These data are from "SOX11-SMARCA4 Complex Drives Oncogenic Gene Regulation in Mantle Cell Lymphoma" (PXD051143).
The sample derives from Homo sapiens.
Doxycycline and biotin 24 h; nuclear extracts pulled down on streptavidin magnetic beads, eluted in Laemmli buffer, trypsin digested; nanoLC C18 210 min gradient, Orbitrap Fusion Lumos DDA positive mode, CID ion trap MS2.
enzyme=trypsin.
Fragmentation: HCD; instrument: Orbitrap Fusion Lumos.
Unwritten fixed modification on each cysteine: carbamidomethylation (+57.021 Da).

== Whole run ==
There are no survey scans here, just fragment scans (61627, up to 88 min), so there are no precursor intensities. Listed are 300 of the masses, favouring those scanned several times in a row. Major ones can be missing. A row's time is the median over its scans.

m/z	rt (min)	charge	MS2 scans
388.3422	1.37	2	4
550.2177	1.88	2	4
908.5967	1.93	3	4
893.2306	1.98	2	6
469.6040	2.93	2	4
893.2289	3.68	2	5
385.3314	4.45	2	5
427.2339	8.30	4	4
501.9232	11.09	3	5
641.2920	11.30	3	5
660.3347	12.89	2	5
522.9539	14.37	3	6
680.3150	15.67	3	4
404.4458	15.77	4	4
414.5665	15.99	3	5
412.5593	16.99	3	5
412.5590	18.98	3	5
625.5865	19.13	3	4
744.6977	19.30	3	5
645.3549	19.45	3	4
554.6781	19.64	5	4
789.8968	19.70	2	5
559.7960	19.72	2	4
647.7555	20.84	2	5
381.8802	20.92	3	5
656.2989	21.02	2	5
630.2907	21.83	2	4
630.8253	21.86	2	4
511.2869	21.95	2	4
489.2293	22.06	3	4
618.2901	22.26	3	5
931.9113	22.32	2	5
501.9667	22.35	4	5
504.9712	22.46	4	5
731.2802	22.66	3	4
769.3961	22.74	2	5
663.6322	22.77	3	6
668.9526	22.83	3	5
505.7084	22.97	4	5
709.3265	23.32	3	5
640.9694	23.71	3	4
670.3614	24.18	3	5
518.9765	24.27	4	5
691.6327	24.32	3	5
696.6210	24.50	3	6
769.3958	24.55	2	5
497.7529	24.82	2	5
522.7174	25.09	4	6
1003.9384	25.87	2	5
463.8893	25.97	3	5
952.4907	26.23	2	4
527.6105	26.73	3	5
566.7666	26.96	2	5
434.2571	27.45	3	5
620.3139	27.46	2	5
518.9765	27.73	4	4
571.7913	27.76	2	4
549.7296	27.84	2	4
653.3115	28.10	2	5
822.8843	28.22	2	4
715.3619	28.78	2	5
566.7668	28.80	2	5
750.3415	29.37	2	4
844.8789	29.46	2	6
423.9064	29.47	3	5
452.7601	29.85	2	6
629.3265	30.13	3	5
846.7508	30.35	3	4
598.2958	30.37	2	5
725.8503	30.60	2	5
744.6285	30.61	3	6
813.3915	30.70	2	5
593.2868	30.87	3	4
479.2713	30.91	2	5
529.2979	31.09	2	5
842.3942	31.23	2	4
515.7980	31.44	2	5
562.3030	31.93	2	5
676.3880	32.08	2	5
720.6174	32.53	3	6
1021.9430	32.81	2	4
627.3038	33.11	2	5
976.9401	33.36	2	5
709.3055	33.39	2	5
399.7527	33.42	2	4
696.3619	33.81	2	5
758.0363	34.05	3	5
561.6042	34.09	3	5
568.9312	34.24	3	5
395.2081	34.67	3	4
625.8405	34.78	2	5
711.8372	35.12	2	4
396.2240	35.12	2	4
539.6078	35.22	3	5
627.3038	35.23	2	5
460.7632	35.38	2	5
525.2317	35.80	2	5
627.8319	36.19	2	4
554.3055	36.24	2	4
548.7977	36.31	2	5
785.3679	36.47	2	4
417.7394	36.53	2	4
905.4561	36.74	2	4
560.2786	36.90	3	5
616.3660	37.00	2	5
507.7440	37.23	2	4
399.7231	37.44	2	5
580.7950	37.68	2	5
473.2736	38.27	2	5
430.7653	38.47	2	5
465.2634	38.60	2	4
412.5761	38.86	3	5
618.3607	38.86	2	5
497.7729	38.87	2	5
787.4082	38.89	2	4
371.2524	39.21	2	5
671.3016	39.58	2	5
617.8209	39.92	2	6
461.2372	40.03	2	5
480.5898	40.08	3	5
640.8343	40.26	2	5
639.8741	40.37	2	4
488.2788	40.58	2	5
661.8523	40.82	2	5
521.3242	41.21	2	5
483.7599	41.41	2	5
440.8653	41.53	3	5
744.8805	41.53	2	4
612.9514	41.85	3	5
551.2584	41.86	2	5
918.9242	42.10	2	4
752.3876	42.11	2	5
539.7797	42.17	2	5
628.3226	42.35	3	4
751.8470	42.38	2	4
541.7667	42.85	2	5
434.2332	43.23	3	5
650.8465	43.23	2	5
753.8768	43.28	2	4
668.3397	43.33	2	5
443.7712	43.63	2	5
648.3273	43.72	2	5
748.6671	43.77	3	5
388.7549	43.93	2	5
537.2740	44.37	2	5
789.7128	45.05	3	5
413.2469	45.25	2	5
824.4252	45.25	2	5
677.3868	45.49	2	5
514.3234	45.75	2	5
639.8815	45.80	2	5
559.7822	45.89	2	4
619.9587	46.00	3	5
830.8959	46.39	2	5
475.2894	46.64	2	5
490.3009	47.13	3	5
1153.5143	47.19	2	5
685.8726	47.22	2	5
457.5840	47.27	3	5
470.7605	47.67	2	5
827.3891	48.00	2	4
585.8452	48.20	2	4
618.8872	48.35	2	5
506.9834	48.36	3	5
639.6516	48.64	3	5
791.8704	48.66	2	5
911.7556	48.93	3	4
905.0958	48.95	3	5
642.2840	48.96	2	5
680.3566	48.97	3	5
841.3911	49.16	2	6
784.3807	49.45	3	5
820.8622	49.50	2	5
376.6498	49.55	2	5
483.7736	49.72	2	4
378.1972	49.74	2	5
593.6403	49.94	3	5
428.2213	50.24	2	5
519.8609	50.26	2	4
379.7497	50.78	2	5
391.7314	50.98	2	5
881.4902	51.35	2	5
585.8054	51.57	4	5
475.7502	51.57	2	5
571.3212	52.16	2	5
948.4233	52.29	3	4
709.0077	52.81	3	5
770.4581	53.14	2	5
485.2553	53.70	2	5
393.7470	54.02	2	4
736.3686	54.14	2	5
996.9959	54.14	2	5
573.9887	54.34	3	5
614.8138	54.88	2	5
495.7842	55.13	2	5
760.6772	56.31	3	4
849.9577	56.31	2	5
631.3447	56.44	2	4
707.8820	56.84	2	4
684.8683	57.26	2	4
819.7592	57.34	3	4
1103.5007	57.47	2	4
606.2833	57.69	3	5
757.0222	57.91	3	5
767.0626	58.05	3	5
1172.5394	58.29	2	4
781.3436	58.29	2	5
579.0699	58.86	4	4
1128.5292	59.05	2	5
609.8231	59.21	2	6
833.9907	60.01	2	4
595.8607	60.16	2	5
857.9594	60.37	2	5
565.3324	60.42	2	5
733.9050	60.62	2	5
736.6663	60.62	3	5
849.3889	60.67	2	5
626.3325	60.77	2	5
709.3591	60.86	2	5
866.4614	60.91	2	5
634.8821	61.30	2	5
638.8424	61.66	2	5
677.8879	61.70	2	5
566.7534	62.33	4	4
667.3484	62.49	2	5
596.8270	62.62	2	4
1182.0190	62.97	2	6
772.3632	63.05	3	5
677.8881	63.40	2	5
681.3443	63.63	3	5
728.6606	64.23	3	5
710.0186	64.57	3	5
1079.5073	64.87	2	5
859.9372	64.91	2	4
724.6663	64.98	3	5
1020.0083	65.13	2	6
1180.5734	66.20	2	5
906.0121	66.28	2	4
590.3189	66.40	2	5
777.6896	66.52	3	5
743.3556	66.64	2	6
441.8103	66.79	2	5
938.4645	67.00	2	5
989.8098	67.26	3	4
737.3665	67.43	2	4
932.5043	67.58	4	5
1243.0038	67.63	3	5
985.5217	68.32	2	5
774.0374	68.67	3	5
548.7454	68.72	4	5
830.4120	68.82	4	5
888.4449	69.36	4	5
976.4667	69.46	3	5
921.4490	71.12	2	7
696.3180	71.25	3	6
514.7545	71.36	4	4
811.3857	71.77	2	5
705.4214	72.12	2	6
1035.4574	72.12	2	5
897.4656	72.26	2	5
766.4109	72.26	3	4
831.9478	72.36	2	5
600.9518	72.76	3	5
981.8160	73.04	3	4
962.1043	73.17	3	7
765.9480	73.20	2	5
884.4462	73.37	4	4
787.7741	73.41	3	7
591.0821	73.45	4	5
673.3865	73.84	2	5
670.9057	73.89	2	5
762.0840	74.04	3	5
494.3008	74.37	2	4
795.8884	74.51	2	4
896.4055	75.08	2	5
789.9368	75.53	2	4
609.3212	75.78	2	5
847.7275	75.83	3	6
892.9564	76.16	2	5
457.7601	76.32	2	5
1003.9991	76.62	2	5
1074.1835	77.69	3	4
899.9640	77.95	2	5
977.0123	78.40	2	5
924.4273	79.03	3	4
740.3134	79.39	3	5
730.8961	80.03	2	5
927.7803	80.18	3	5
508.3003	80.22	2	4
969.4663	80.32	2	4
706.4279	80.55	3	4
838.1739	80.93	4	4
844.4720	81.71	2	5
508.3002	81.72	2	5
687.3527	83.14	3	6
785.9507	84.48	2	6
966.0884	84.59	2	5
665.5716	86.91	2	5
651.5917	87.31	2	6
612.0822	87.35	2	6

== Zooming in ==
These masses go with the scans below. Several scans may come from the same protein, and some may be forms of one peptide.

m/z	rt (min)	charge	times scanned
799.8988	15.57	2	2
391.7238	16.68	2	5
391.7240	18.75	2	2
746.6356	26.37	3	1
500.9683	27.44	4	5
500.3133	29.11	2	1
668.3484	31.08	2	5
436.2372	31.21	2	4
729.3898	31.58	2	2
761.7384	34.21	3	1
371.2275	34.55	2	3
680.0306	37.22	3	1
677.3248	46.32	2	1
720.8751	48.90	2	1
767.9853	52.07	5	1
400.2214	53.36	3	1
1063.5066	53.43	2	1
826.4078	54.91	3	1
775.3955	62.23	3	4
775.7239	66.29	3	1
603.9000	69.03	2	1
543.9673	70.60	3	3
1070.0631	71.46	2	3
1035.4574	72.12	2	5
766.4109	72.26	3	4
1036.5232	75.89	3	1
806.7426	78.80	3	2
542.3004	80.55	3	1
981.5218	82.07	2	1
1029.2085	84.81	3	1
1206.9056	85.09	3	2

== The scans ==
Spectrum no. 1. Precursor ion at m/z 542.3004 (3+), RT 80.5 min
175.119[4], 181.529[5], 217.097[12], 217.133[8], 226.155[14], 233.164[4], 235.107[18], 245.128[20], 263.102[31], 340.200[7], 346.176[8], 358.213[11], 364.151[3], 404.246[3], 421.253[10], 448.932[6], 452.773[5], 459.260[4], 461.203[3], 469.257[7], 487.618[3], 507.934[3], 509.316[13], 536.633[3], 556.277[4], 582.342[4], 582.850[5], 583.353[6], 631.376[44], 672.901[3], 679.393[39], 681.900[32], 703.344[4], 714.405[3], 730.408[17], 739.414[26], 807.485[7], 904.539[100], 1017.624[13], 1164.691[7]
Annotated peaks:
175.119	y1
217.133	int. PF-28
226.155	int. PK
235.107	a2
245.128	int. PF
263.102	b2
340.200	y5(2+)
346.176	int. TPF
358.213	int. PFL
364.151	b3
404.246	y6(2+)
421.253	y10(3+)
452.773	y7(2+)
459.260	int. TPFL
461.203	b4
469.257	y3
509.316	y8(2+)
582.342	y4
582.850	y9(2+)
583.353	y9(2+)+i
631.376	y10(2+)
672.901	y11-18(2+)
679.393	y5
681.900	y11(2+)
703.344	b6-18
730.408	y12-18(2+)
739.414	y12(2+)
807.485	y6
904.539	y7
1017.624	y8
1164.691	y9
Candidate: FDTPFLPKPLFFR
How sure: near certain, 99%

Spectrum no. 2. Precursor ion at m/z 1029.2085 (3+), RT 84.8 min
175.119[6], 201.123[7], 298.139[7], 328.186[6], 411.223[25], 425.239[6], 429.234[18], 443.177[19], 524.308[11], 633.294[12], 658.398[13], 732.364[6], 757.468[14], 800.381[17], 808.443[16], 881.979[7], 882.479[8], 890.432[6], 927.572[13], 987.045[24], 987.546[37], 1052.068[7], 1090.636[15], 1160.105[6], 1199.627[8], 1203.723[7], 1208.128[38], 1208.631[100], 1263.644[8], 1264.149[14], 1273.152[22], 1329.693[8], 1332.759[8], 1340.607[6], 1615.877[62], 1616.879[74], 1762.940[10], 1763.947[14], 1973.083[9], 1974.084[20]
Annotated peaks:
175.119	y1
201.123	a2
328.186	b3
411.223	b4-18
429.234	b4
443.177	int. EPSE
524.308	b5-18
658.398	y6
757.468	y7
808.443	y15(2+)
881.979	y16(2+)
882.479	y16(2+)+i
927.572	y9
987.045	y18(2+)
987.546	y18(2+)+i
1090.636	y10
1199.627	y22-17(2+)
1203.723	y11
1208.128	y22(2+)
1208.631	y22(2+)+i
1263.644	y23-18(2+)
1264.149	y23-18(2+)+i
1332.759	y12
1615.877	y15
1616.879	y15+i
1762.940	y16
1763.947	y16+i
1973.083	y18
1974.084	y18+i
Candidate: LDVTIEPSEEPLFPADELYGIVGANLKR
How sure: very likely, 90%

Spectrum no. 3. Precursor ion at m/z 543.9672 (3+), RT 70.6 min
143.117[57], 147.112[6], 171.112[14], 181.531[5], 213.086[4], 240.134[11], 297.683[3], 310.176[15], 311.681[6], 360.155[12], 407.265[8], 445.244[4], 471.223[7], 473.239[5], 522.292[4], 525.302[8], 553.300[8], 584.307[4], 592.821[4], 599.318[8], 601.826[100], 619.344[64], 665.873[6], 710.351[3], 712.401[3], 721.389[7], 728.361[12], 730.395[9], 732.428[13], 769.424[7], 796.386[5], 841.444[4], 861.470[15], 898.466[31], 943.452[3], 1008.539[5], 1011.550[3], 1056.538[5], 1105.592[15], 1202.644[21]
Annotated peaks:
143.117	a2
147.112	y1
171.112	b2
213.086	int. PD
310.176	y5(2+)
311.681	b6(2+)
360.155	int. PDF
407.265	y3
471.223	int. PPFE
473.239	int. LPDF
522.292	y4
525.302	b5
553.300	y9(2+)
584.307	int. PPFEL
592.821	y10-18(2+)
601.826	y10(2+)
619.344	y5
665.873	y11(2+)
721.389	y12-18(2+)
730.395	y12(2+)
732.428	y6
769.424	b7
861.470	y7
898.466	b8
1008.539	y8
1011.550	b9
1105.592	y9
1202.644	y10
Candidate: GIEKPPFELPDFIK
How sure: near certain, 99%

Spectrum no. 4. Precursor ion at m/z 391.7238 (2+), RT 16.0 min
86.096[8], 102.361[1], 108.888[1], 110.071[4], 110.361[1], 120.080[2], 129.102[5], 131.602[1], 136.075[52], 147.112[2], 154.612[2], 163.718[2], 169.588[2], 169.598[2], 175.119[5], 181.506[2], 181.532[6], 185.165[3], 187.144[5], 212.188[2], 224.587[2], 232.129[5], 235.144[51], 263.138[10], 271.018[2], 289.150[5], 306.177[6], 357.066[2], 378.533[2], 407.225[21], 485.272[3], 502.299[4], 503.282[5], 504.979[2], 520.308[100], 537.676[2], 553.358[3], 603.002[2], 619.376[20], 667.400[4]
Annotated peaks: none
Candidate: no confident match

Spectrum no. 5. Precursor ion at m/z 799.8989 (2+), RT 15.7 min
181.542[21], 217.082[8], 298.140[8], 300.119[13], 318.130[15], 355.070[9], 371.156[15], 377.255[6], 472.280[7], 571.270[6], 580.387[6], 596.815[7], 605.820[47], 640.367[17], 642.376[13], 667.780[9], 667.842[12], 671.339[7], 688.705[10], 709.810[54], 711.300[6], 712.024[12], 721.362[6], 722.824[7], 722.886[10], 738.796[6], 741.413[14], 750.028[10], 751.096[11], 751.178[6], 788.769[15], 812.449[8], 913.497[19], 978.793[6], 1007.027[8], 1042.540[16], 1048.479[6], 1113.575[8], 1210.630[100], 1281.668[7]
Annotated peaks:
217.082	b2
298.140	int. PAE
300.119	b3-18
318.130	b3
371.156	b4-18
472.280	y4
571.270	int. PAETAT
596.815	y12-18(2+)
605.820	y12(2+)
640.367	y6
741.413	y7
812.449	y8
913.497	y9
1042.540	y10
1113.575	y11
1210.630	y12
1281.668	y13
Candidate: SETAPAETATPAPVEK
How sure: near certain, 99%

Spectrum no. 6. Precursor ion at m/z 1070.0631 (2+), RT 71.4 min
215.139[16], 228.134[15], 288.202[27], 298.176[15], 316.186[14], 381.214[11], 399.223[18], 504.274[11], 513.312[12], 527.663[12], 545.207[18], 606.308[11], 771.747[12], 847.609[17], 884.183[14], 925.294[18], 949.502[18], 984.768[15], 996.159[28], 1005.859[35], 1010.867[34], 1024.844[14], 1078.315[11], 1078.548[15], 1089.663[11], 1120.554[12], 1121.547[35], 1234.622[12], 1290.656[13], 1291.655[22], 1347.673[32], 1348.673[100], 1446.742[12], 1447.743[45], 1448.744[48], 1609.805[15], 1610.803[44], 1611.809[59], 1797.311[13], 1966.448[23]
Annotated peaks:
215.139	b2
228.134	int. GGL
288.202	y2
298.176	b3-18
316.186	b3
399.223	b4-18
504.274	y4
1120.554	y10
1290.656	y12
1347.673	y13
1446.742	y14
1609.805	y15
Candidate: TITTLYVGGLGDTITETDLR
How sure: very likely, 90%

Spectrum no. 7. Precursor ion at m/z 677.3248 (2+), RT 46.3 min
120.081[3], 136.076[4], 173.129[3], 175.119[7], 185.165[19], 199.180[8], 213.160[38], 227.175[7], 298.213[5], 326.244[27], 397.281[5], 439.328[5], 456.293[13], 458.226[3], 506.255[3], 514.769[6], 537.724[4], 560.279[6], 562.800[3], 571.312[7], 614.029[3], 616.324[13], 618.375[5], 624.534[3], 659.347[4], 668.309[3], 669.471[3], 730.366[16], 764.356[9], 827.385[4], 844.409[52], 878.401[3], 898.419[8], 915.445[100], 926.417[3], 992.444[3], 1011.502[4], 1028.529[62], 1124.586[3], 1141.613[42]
Annotated peaks:
120.081	immonium F
175.119	y1
668.309	parent-18(2+)
764.356	y6
878.401	y7
992.444	y8
Candidate: LTFNNPTEDFR
How sure: very likely, 90%
Further peaks fit a co-eluting peptide: LVILANNCPALR [z=2] - b2 213.160, b3 326.244, b4 439.328, y4 456.293, y5 616.324, y6 730.366, y7 844.409, y8 915.445, y9 1028.529, y10 1141.613

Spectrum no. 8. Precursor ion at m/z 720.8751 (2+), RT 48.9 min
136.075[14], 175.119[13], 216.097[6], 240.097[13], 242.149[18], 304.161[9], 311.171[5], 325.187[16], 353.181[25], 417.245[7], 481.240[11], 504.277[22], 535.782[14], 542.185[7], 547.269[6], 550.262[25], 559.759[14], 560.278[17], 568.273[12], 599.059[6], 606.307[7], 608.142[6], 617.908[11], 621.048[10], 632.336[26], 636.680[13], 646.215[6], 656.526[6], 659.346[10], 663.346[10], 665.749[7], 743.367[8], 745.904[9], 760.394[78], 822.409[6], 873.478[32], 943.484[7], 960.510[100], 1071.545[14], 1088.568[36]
Annotated peaks:
175.119	y1
216.097	int. QS
240.097	b2
242.149	int. QI
304.161	y2
325.187	a3
353.181	b3
417.245	y3
481.240	b4
504.277	y4
535.782	y9-18(2+)
550.262	b5-18
568.273	b5
632.336	y5
663.346	b6-18
743.367	y6-17
760.394	y6
873.478	y7
943.484	y8-17
960.510	y8
1071.545	y9-17
1088.568	y9
Candidate: (-17.03)-QQIQSIQQSIER
How sure: near certain, 99%

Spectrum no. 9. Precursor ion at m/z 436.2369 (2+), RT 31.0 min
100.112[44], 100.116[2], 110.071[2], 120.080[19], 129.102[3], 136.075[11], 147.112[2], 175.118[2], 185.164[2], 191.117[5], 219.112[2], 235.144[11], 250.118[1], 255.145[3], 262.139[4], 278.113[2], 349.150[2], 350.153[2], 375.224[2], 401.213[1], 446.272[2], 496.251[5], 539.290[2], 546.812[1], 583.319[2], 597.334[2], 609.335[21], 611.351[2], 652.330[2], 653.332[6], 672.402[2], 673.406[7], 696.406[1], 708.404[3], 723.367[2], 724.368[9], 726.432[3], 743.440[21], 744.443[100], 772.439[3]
Annotated peaks:
136.075	immonium Y
175.118	y1
255.145	y2-17
611.351	y5
708.404	y6
Candidate: YPPELPR
How sure: very likely, 90%

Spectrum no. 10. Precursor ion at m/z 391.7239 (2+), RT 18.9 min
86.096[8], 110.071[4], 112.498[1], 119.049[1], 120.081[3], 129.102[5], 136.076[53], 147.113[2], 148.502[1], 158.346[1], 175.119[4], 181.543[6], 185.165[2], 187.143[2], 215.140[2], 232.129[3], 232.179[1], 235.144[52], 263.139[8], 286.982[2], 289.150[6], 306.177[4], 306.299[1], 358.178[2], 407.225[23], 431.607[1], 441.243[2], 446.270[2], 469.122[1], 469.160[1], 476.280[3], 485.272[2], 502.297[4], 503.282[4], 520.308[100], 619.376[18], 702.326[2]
Annotated peaks: none
Candidate: unknown

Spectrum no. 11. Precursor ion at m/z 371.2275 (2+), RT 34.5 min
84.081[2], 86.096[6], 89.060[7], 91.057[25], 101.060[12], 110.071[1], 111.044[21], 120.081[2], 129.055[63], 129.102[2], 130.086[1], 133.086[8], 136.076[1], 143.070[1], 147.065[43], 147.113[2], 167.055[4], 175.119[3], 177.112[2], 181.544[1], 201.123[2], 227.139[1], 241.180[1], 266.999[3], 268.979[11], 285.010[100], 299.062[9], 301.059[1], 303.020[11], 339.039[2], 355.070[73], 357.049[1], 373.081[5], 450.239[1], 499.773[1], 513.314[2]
Annotated peaks:
84.081	immonium K-17
175.119	y1
Candidate: KPGRGAR
How sure: toss-up, 55%

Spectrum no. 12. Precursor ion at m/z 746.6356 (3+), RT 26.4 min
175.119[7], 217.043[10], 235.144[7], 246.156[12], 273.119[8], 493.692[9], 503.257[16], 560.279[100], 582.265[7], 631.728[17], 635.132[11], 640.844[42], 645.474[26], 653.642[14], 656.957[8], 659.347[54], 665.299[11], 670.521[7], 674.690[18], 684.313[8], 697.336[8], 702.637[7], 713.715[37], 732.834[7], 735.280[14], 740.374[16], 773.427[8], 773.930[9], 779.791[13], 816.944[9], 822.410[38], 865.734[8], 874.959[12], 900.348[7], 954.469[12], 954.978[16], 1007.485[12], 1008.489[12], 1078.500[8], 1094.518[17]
Annotated peaks: none
Candidate: no reliable match

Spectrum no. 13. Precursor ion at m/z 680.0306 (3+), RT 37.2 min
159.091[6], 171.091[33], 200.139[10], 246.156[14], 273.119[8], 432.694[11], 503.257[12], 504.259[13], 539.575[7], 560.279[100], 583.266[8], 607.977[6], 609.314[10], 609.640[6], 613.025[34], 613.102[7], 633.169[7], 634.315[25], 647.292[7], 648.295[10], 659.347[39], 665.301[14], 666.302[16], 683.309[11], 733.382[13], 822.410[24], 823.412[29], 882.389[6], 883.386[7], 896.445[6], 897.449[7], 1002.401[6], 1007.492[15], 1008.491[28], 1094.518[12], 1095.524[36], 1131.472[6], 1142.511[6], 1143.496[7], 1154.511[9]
Annotated peaks: none
Candidate: unassigned

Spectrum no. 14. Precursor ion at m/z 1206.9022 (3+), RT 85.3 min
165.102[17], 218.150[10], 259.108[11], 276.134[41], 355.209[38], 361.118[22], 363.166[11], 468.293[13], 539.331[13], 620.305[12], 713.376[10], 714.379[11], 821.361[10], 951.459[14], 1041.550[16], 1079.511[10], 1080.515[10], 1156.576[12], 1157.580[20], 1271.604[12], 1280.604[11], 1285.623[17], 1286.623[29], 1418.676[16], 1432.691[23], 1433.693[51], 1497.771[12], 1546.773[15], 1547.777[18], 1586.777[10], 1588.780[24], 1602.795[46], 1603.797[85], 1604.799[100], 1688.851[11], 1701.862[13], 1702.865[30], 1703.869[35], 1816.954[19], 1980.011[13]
Annotated peaks: none
Candidate: unknown

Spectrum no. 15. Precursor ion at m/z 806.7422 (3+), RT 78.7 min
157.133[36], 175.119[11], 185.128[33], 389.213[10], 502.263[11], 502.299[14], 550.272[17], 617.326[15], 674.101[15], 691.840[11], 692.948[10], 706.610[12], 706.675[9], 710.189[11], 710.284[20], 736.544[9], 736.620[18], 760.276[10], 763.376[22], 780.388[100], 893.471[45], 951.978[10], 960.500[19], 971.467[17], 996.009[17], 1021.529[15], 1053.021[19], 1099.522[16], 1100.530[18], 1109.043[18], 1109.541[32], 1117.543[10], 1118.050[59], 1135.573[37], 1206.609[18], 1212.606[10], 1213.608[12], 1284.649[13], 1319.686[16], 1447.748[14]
Annotated peaks:
157.133	a2
175.119	y1
185.128	b2
389.213	y3
502.263	y8-18(2+)
502.299	y4
617.326	y5
763.376	b14(2+)
780.388	y6
893.471	y7
971.467	b9
1021.529	y8
1053.021	y18(2+)
1099.522	b10
1100.530	b10+i
1109.043	y19-17(2+)
1109.541	y19-17(2+)+i
1117.543	y19(2+)
1135.573	y9
1206.609	y10
1212.606	b11
1213.608	b11+i
1319.686	y11
1447.748	y12
Candidate: ALEDADEKVQLANQIYDLVDR
How sure: near certain, 99%

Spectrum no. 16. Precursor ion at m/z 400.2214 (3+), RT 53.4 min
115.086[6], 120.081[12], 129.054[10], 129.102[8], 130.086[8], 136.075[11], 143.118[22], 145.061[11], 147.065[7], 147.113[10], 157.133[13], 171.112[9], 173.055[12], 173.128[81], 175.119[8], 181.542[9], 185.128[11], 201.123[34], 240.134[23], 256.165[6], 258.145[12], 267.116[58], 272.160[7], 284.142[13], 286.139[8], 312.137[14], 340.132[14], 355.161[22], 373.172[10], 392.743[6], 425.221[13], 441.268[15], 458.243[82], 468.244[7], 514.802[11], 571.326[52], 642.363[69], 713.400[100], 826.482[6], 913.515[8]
Annotated peaks: none
Candidate: unassigned

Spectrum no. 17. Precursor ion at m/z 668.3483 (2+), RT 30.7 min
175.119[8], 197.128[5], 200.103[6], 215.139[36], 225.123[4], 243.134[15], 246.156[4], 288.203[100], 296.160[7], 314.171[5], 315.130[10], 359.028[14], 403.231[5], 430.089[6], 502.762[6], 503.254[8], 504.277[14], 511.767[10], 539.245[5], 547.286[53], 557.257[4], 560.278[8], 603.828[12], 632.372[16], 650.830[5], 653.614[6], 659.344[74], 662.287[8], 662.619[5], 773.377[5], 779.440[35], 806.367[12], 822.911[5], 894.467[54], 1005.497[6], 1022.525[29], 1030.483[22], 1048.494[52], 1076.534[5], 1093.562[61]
Annotated peaks:
175.119	y1
200.103	int. AQ
215.139	a2
225.123	b2-18
243.134	b2
288.203	y2
296.160	b3-18
314.171	b3
315.130	int. AQD
403.231	y3
502.762	y8-18(2+)
503.254	y8-17(2+)
504.277	y4
511.767	y8(2+)
539.245	b5-18
547.286	y9(2+)
557.257	b5
603.828	y10(2+)
632.372	y5
659.344	parent-18(2+)
779.440	y6
894.467	y7
1005.497	y8-17
1022.525	y8
1030.483	b9-18
1048.494	b9
1076.534	y9-17
1093.562	y9
Candidate: EIAQDFKTDLR
How sure: near certain, 99%

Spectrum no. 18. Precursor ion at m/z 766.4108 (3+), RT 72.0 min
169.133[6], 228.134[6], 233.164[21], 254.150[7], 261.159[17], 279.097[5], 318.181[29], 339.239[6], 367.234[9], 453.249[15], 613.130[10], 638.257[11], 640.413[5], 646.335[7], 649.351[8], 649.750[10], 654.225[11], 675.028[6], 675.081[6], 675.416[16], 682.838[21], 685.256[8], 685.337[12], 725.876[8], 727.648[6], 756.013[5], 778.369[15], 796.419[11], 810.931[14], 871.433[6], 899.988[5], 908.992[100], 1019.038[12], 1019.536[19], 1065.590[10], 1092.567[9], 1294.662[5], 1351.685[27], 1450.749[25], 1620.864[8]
Annotated peaks:
233.164	a2
254.150	int. PVG
261.159	b2
318.181	b3
367.234	int. PVGI
649.351	y6
725.876	y14(2+)
796.419	y7
810.931	y16(2+)
899.988	y18-18(2+)
908.992	y18(2+)
1019.038	y20(2+)
1019.536	y20(2+)+i
1065.590	y10
1092.567	y21(2+)
1294.662	y12
1351.685	y13
1450.749	y14
1620.864	y16
Candidate: IFGYPVGIVGNN(+0.98)GVLFSESAKK
How sure: likely, 80%
Could also be: IFGYPVGIVGN(+0.98)NGVLFSESAKK, long shot, 15%
Positional isomers that this scan does not fully resolve.

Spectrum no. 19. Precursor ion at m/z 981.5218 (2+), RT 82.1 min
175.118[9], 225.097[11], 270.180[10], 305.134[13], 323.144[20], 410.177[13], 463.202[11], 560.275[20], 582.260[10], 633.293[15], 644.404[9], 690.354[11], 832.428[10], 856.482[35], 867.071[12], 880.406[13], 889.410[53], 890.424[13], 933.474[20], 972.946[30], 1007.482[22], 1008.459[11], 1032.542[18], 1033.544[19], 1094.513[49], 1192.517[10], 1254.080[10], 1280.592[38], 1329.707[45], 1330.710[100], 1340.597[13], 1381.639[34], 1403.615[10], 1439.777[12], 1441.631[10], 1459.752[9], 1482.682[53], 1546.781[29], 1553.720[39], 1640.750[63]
Annotated peaks:
270.180	b3
690.354	y6
832.428	y8
933.474	y9
1032.542	y10
1033.544	y10+i
1329.707	y13
Candidate: VLGFSEPTVVTAALNCVGK
How sure: very likely, 90%
Further peaks fit a co-eluting peptide: NAHSATTWSGQYVGGAEAR [z=2] - y1 175.118, b3 323.144, b4 410.177, y6 560.275, b6 582.260, y10 1007.482, y11 1094.513, y12 1280.592, y13 1381.639, b13 1403.615, y14 1482.682, y15 1553.720, y16 1640.750

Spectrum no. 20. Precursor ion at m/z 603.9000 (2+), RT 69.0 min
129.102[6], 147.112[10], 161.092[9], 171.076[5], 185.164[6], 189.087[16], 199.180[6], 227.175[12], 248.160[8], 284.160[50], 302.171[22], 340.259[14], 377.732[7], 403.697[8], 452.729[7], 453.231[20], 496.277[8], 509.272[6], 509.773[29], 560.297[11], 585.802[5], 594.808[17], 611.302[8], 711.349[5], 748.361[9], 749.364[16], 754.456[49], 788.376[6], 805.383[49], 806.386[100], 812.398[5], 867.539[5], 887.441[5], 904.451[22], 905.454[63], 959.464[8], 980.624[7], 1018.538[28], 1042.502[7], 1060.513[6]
Annotated peaks:
199.180	a2
227.175	b2
340.259	b3
377.732	y7(2+)
754.456	y7
867.539	y8
980.624	y9
Candidate: LLLIPQGAILR
How sure: very likely, 90%
Further peaks fit a co-eluting peptide: STLVGHDTFTK [z=2] - y1 147.112, b2 189.087, y2 248.160, b3 302.171, y4 496.277, y5 611.302, y6 748.361, y7 805.383, y8 904.451

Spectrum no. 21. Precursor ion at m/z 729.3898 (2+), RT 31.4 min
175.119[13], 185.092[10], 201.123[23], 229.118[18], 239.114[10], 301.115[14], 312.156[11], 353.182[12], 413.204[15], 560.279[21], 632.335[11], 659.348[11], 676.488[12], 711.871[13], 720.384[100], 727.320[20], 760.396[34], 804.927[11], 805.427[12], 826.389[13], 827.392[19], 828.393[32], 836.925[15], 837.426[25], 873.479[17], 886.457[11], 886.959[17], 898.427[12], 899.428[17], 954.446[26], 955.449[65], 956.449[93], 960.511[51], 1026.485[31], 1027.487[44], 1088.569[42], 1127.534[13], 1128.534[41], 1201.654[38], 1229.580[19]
Relative to scan 8, this peptide measures about 17.03 Da heavier. The peaks in common include scan 8's y1, y5, y6, y7, y8 and y9.
Annotated peaks:
175.119	y1
239.114	b2-18
353.182	b3-17
632.335	y5
720.384	parent-18(2+)
760.396	y6
873.479	y7
960.511	y8
1088.569	y9
1201.654	y10
Candidate: QQIQSIQQSIER
How sure: near certain, 99%

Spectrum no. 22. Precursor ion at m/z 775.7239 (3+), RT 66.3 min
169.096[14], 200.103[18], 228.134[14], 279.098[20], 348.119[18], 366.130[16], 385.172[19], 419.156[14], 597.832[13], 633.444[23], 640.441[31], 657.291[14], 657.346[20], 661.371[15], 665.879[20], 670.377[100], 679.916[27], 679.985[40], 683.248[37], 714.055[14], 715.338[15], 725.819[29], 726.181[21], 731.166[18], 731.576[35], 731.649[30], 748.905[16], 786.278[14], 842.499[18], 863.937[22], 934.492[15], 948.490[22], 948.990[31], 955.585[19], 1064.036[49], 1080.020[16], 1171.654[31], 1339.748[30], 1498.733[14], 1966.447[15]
Annotated peaks:
200.103	b2
948.490	y18(2+)
948.990	y18(2+)+i
1498.733	y14
Candidate: AQTEGINISEEALN(+0.98)HLGEIGTK
How sure: long shot, 25%

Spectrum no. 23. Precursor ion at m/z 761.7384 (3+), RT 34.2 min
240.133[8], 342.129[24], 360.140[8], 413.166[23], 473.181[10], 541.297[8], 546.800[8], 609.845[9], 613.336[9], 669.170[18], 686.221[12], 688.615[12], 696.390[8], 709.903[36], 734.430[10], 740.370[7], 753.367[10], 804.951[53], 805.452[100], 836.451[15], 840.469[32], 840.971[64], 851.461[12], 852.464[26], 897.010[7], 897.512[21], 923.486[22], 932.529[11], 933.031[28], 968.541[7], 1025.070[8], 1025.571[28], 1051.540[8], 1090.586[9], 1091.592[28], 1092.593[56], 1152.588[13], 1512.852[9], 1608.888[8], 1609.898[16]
Annotated peaks:
473.181	b6-18
804.951	y14(2+)
805.452	y14(2+)+i
840.469	y15(2+)
840.971	y15(2+)+i
897.010	y16(2+)
932.529	y17(2+)
1025.070	y20(2+)
1608.888	y14
Candidate: SM(+15.99)GGAAIAPPTSLVEKDKELPR
How sure: toss-up, 60%

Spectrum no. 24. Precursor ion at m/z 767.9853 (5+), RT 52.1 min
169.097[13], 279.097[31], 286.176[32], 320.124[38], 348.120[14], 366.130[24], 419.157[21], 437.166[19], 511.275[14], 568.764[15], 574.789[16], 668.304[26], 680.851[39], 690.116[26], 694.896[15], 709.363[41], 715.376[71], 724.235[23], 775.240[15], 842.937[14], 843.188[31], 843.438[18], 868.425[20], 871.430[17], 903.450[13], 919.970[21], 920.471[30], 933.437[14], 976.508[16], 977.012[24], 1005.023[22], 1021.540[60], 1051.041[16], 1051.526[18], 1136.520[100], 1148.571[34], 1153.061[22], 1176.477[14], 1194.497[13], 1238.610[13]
Annotated peaks:
320.124	b3
511.275	y9(2+)
680.851	y13(2+)
709.363	y14(2+)
1021.540	y9
1051.526	b20(2+)
1238.610	b24(2+)
Candidate: GDFFPPERPQQ(+0.98)LPHGLGGIGM(+15.99)GLGPGGQPIDANHLNK
How sure: long shot, 25%
Could also be: GDFFPPERPQ(+0.98)QLPHGLGGIGM(+15.99)GLGPGGQPIDANHLNK, long shot, 20%
Positional isomers that this scan does not fully resolve.

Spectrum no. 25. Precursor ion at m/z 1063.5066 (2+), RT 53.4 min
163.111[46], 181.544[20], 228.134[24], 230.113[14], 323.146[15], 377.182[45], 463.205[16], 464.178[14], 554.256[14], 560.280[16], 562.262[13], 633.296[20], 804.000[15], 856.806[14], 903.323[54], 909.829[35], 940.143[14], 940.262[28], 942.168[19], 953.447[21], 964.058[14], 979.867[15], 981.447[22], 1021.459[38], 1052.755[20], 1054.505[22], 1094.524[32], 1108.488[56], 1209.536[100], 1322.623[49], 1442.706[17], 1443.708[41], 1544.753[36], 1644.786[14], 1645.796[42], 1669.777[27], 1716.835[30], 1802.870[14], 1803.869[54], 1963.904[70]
Annotated peaks: none
Candidate: unassigned

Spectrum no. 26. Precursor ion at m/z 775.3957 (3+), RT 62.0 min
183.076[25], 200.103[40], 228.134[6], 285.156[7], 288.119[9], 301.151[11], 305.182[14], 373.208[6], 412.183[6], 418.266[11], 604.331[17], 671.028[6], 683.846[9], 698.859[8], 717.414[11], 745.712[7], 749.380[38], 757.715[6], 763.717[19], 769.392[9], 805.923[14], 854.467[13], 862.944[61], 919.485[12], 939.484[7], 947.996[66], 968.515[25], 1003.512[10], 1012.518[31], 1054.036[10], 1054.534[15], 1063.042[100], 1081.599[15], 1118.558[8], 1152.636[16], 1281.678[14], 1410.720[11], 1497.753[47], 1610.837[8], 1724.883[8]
Annotated peaks:
183.076	b2-17
200.103	b2
228.134	int. IN
285.156	int. GIN
288.119	int. TEG
301.151	b3
305.182	y3
412.183	b4-18
418.266	y4
604.331	y6
717.414	y7
749.380	y14(2+)
769.392	parent-18(3+)
805.923	y15(2+)
854.467	y8
862.944	y16(2+)
919.485	y17(2+)
939.484	y18-17(2+)
947.996	y18(2+)
968.515	y9
1003.512	y19-18(2+)
1012.518	y19(2+)
1054.036	y20-18(2+)
1054.534	y20-17(2+)
1063.042	y20(2+)
1081.599	y10
1118.558	y21-17(2+)
1152.636	y11
1281.678	y12
1410.720	y13
1497.753	y14
1610.837	y15
1724.883	y16
Candidate: AQTEGINISEEALNHLGEIGTK
How sure: near certain, 99%

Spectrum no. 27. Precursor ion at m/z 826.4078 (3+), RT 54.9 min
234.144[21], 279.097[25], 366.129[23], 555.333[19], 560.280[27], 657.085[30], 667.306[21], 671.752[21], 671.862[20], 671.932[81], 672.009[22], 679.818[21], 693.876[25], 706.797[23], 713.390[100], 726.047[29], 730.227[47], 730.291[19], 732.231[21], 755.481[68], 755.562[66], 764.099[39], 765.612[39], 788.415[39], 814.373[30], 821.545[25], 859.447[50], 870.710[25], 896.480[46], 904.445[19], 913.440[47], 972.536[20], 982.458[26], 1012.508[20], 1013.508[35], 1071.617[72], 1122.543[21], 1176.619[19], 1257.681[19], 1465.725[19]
Annotated peaks:
234.144	y2
667.306	b6
679.818	b12(2+)
788.415	y7
814.373	b7
859.447	y8
913.440	b8
972.536	y9
1012.508	b9
1122.543	b20(2+)
1176.619	y11
Candidate: HESAEIFVVCQ(+0.98)GFLAPDKVDSK
How sure: likely, 70%
Could also be: HESAEIFVVCQGFLAPDKVDSK isolated at M+1, long shot, 20%
Deamidation and a 13C precursor both add about 1 Da.

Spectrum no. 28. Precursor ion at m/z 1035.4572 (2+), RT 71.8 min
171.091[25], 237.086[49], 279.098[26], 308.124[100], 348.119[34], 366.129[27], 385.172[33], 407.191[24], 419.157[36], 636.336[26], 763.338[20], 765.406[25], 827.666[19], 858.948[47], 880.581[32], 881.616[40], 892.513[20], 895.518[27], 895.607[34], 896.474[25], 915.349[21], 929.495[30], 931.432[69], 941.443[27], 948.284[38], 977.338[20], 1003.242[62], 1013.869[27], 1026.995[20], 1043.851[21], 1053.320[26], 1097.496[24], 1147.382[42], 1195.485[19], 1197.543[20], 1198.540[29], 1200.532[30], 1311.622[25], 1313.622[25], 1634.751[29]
Annotated peaks: none
Candidate: not identified

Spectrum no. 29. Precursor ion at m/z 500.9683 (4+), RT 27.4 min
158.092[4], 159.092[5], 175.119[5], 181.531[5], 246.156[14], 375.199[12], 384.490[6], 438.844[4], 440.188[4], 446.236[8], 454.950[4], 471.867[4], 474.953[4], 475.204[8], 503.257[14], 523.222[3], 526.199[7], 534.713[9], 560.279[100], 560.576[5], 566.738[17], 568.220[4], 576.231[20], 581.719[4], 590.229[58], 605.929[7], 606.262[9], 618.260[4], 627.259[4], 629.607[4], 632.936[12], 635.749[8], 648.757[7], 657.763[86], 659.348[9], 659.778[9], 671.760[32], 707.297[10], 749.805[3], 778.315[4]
Annotated peaks:
375.199	y4
446.236	y5
Candidate: SSSYSEANEPDLQM(+15.99)ANGGK
How sure: toss-up, 60%

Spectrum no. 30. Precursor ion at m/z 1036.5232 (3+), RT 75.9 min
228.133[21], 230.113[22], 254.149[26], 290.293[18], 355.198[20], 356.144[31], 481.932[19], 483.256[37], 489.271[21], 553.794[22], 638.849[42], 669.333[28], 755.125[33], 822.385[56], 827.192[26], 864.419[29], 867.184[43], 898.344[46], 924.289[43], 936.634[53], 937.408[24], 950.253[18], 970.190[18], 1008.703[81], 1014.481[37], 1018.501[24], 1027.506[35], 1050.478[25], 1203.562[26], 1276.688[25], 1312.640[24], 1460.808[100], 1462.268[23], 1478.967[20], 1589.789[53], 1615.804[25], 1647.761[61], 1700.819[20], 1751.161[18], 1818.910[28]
Annotated peaks:
356.144	int. PEE
489.271	b10(2+)
553.794	b11(2+)
638.849	b13(2+)
822.385	y7
937.408	y8
1276.688	b13
1460.808	b15
1647.761	y14
Candidate: KGPAPELQGVEVALAPEELELDPMAM(+15.99)TQK
How sure: long shot, 30%
Could also be: KGPAPELQGVEVALAPEELELDPM(+15.99)AMTQK, long shot, 10%
Positional isomers that this scan does not fully resolve.

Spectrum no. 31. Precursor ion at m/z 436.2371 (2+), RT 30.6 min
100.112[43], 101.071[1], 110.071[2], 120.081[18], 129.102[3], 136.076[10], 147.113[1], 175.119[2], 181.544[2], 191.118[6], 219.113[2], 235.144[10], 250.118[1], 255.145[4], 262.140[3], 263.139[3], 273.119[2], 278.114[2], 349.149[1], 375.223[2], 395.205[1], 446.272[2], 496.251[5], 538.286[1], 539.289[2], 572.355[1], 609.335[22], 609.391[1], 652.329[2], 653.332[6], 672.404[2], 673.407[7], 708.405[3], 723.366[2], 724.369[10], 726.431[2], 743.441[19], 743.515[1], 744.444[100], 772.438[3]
Annotated peaks:
136.076	immonium Y
175.119	y1
255.145	y2-17
708.405	y6
Candidate: YPPELPR
How sure: very likely, 90%
Further peaks fit a co-eluting peptide: FANYIDK [z=2] - y1 147.113, b2 219.113, y2 262.140, y3 375.223, y4 538.286, y5 652.329, y6 723.366

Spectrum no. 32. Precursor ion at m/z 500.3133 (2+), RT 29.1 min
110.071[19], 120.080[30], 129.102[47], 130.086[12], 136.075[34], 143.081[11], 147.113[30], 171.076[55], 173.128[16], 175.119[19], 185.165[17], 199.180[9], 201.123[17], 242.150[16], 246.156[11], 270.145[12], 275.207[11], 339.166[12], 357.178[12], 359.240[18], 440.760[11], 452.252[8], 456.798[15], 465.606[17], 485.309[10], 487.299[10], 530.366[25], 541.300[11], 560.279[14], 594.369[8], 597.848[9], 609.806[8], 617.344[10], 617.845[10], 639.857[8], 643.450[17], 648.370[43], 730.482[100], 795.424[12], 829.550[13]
Annotated peaks:
129.102	y1-18
130.086	y1-17
147.113	y1
201.123	y2-17
339.166	b3-18
357.178	b3
541.300	b5
643.450	y6
Candidate: LNEAIKLAK
How sure: likely, 80%
Could also be: IQEAVKALK, long shot, 5%
The evidence is split between these peptides.

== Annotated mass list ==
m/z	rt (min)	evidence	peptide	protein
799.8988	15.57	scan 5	SETAPAETATPAPVEK	H1-5
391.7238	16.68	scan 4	unknown	-
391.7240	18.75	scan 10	unknown	-
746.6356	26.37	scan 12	unknown	-
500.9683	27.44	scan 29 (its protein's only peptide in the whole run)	SSSYSEANEPDLQM(+15.99)ANGGK (uncertain)	DAB2IP, if the peptide is right (rests on one peptide)
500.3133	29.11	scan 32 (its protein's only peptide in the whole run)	LNEAIKLAK (uncertain)	PTPN23, if the peptide is right (rests on one peptide)
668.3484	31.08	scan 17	EIAQDFKTDLR	H3C1 (or a close relative)
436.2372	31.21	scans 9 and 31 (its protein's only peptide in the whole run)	YPPELPR	GAS2L2 (rests on one peptide)
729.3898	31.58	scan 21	QQIQSIQQSIER	SNU13
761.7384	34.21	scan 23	SM(+15.99)GGAAIAPPTSLVEKDKELPR (uncertain)	RBM17, if the peptide is right
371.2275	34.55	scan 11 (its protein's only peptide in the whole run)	KPGRGAR (uncertain)	ZMYND15, if the peptide is right (rests on one peptide)
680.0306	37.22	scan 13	unknown	-
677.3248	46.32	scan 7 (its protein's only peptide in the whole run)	LTFNNPTEDFR	MLLT3 (rests on one peptide)
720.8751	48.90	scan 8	(-17.03)-QQIQSIQQSIER	SNU13
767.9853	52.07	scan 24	GDFFPPERPQQ(+0.98)LPHGLGGIGM(+15.99)GLGPGGQPIDANHLNK (only a guess)	HNRNPM, if the peptide is right
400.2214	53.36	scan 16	unknown	-
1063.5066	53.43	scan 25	unknown	-
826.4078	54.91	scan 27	HESAEIFVVCQ(+0.98)GFLAPDKVDSK (uncertain)	FTSJ3
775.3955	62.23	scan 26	AQTEGINISEEALNHLGEIGTK	RUVBL1
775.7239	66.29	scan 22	AQTEGINISEEALN(+0.98)HLGEIGTK (only a guess)	RUVBL1, if the peptide is right
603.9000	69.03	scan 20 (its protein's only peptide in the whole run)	LLLIPQGAILR	YEATS2 (rests on one peptide)
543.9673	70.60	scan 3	GIEKPPFELPDFIK	SF3B2
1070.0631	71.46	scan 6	TITTLYVGGLGDTITETDLR	RBM22
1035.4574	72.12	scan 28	unknown	-
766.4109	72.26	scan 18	IFGYPVGIVGNN(+0.98)GVLFSESAKK (site uncertain)	MCCC2
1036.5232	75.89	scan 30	KGPAPELQGVEVALAPEELELDPMAM(+15.99)TQK (only a guess)	SF3B2, if the peptide is right
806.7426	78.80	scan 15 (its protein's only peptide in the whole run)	ALEDADEKVQLANQIYDLVDR	ING3 (rests on one peptide)
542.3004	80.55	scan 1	FDTPFLPKPLFFR	RRP1B
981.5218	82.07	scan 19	VLGFSEPTVVTAALNCVGK	PRPF3
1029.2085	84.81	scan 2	LDVTIEPSEEPLFPADELYGIVGANLKR	MCCC2
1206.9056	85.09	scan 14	unknown	-

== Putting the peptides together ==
- Scans 2 and 18: 2 peptides of Methylcrotonoyl-CoA carboxylase beta chain, mitochondrial (MCCC2, Q9HCC0). These scans cover residues 300-327 and 362-383 of its 563 residues.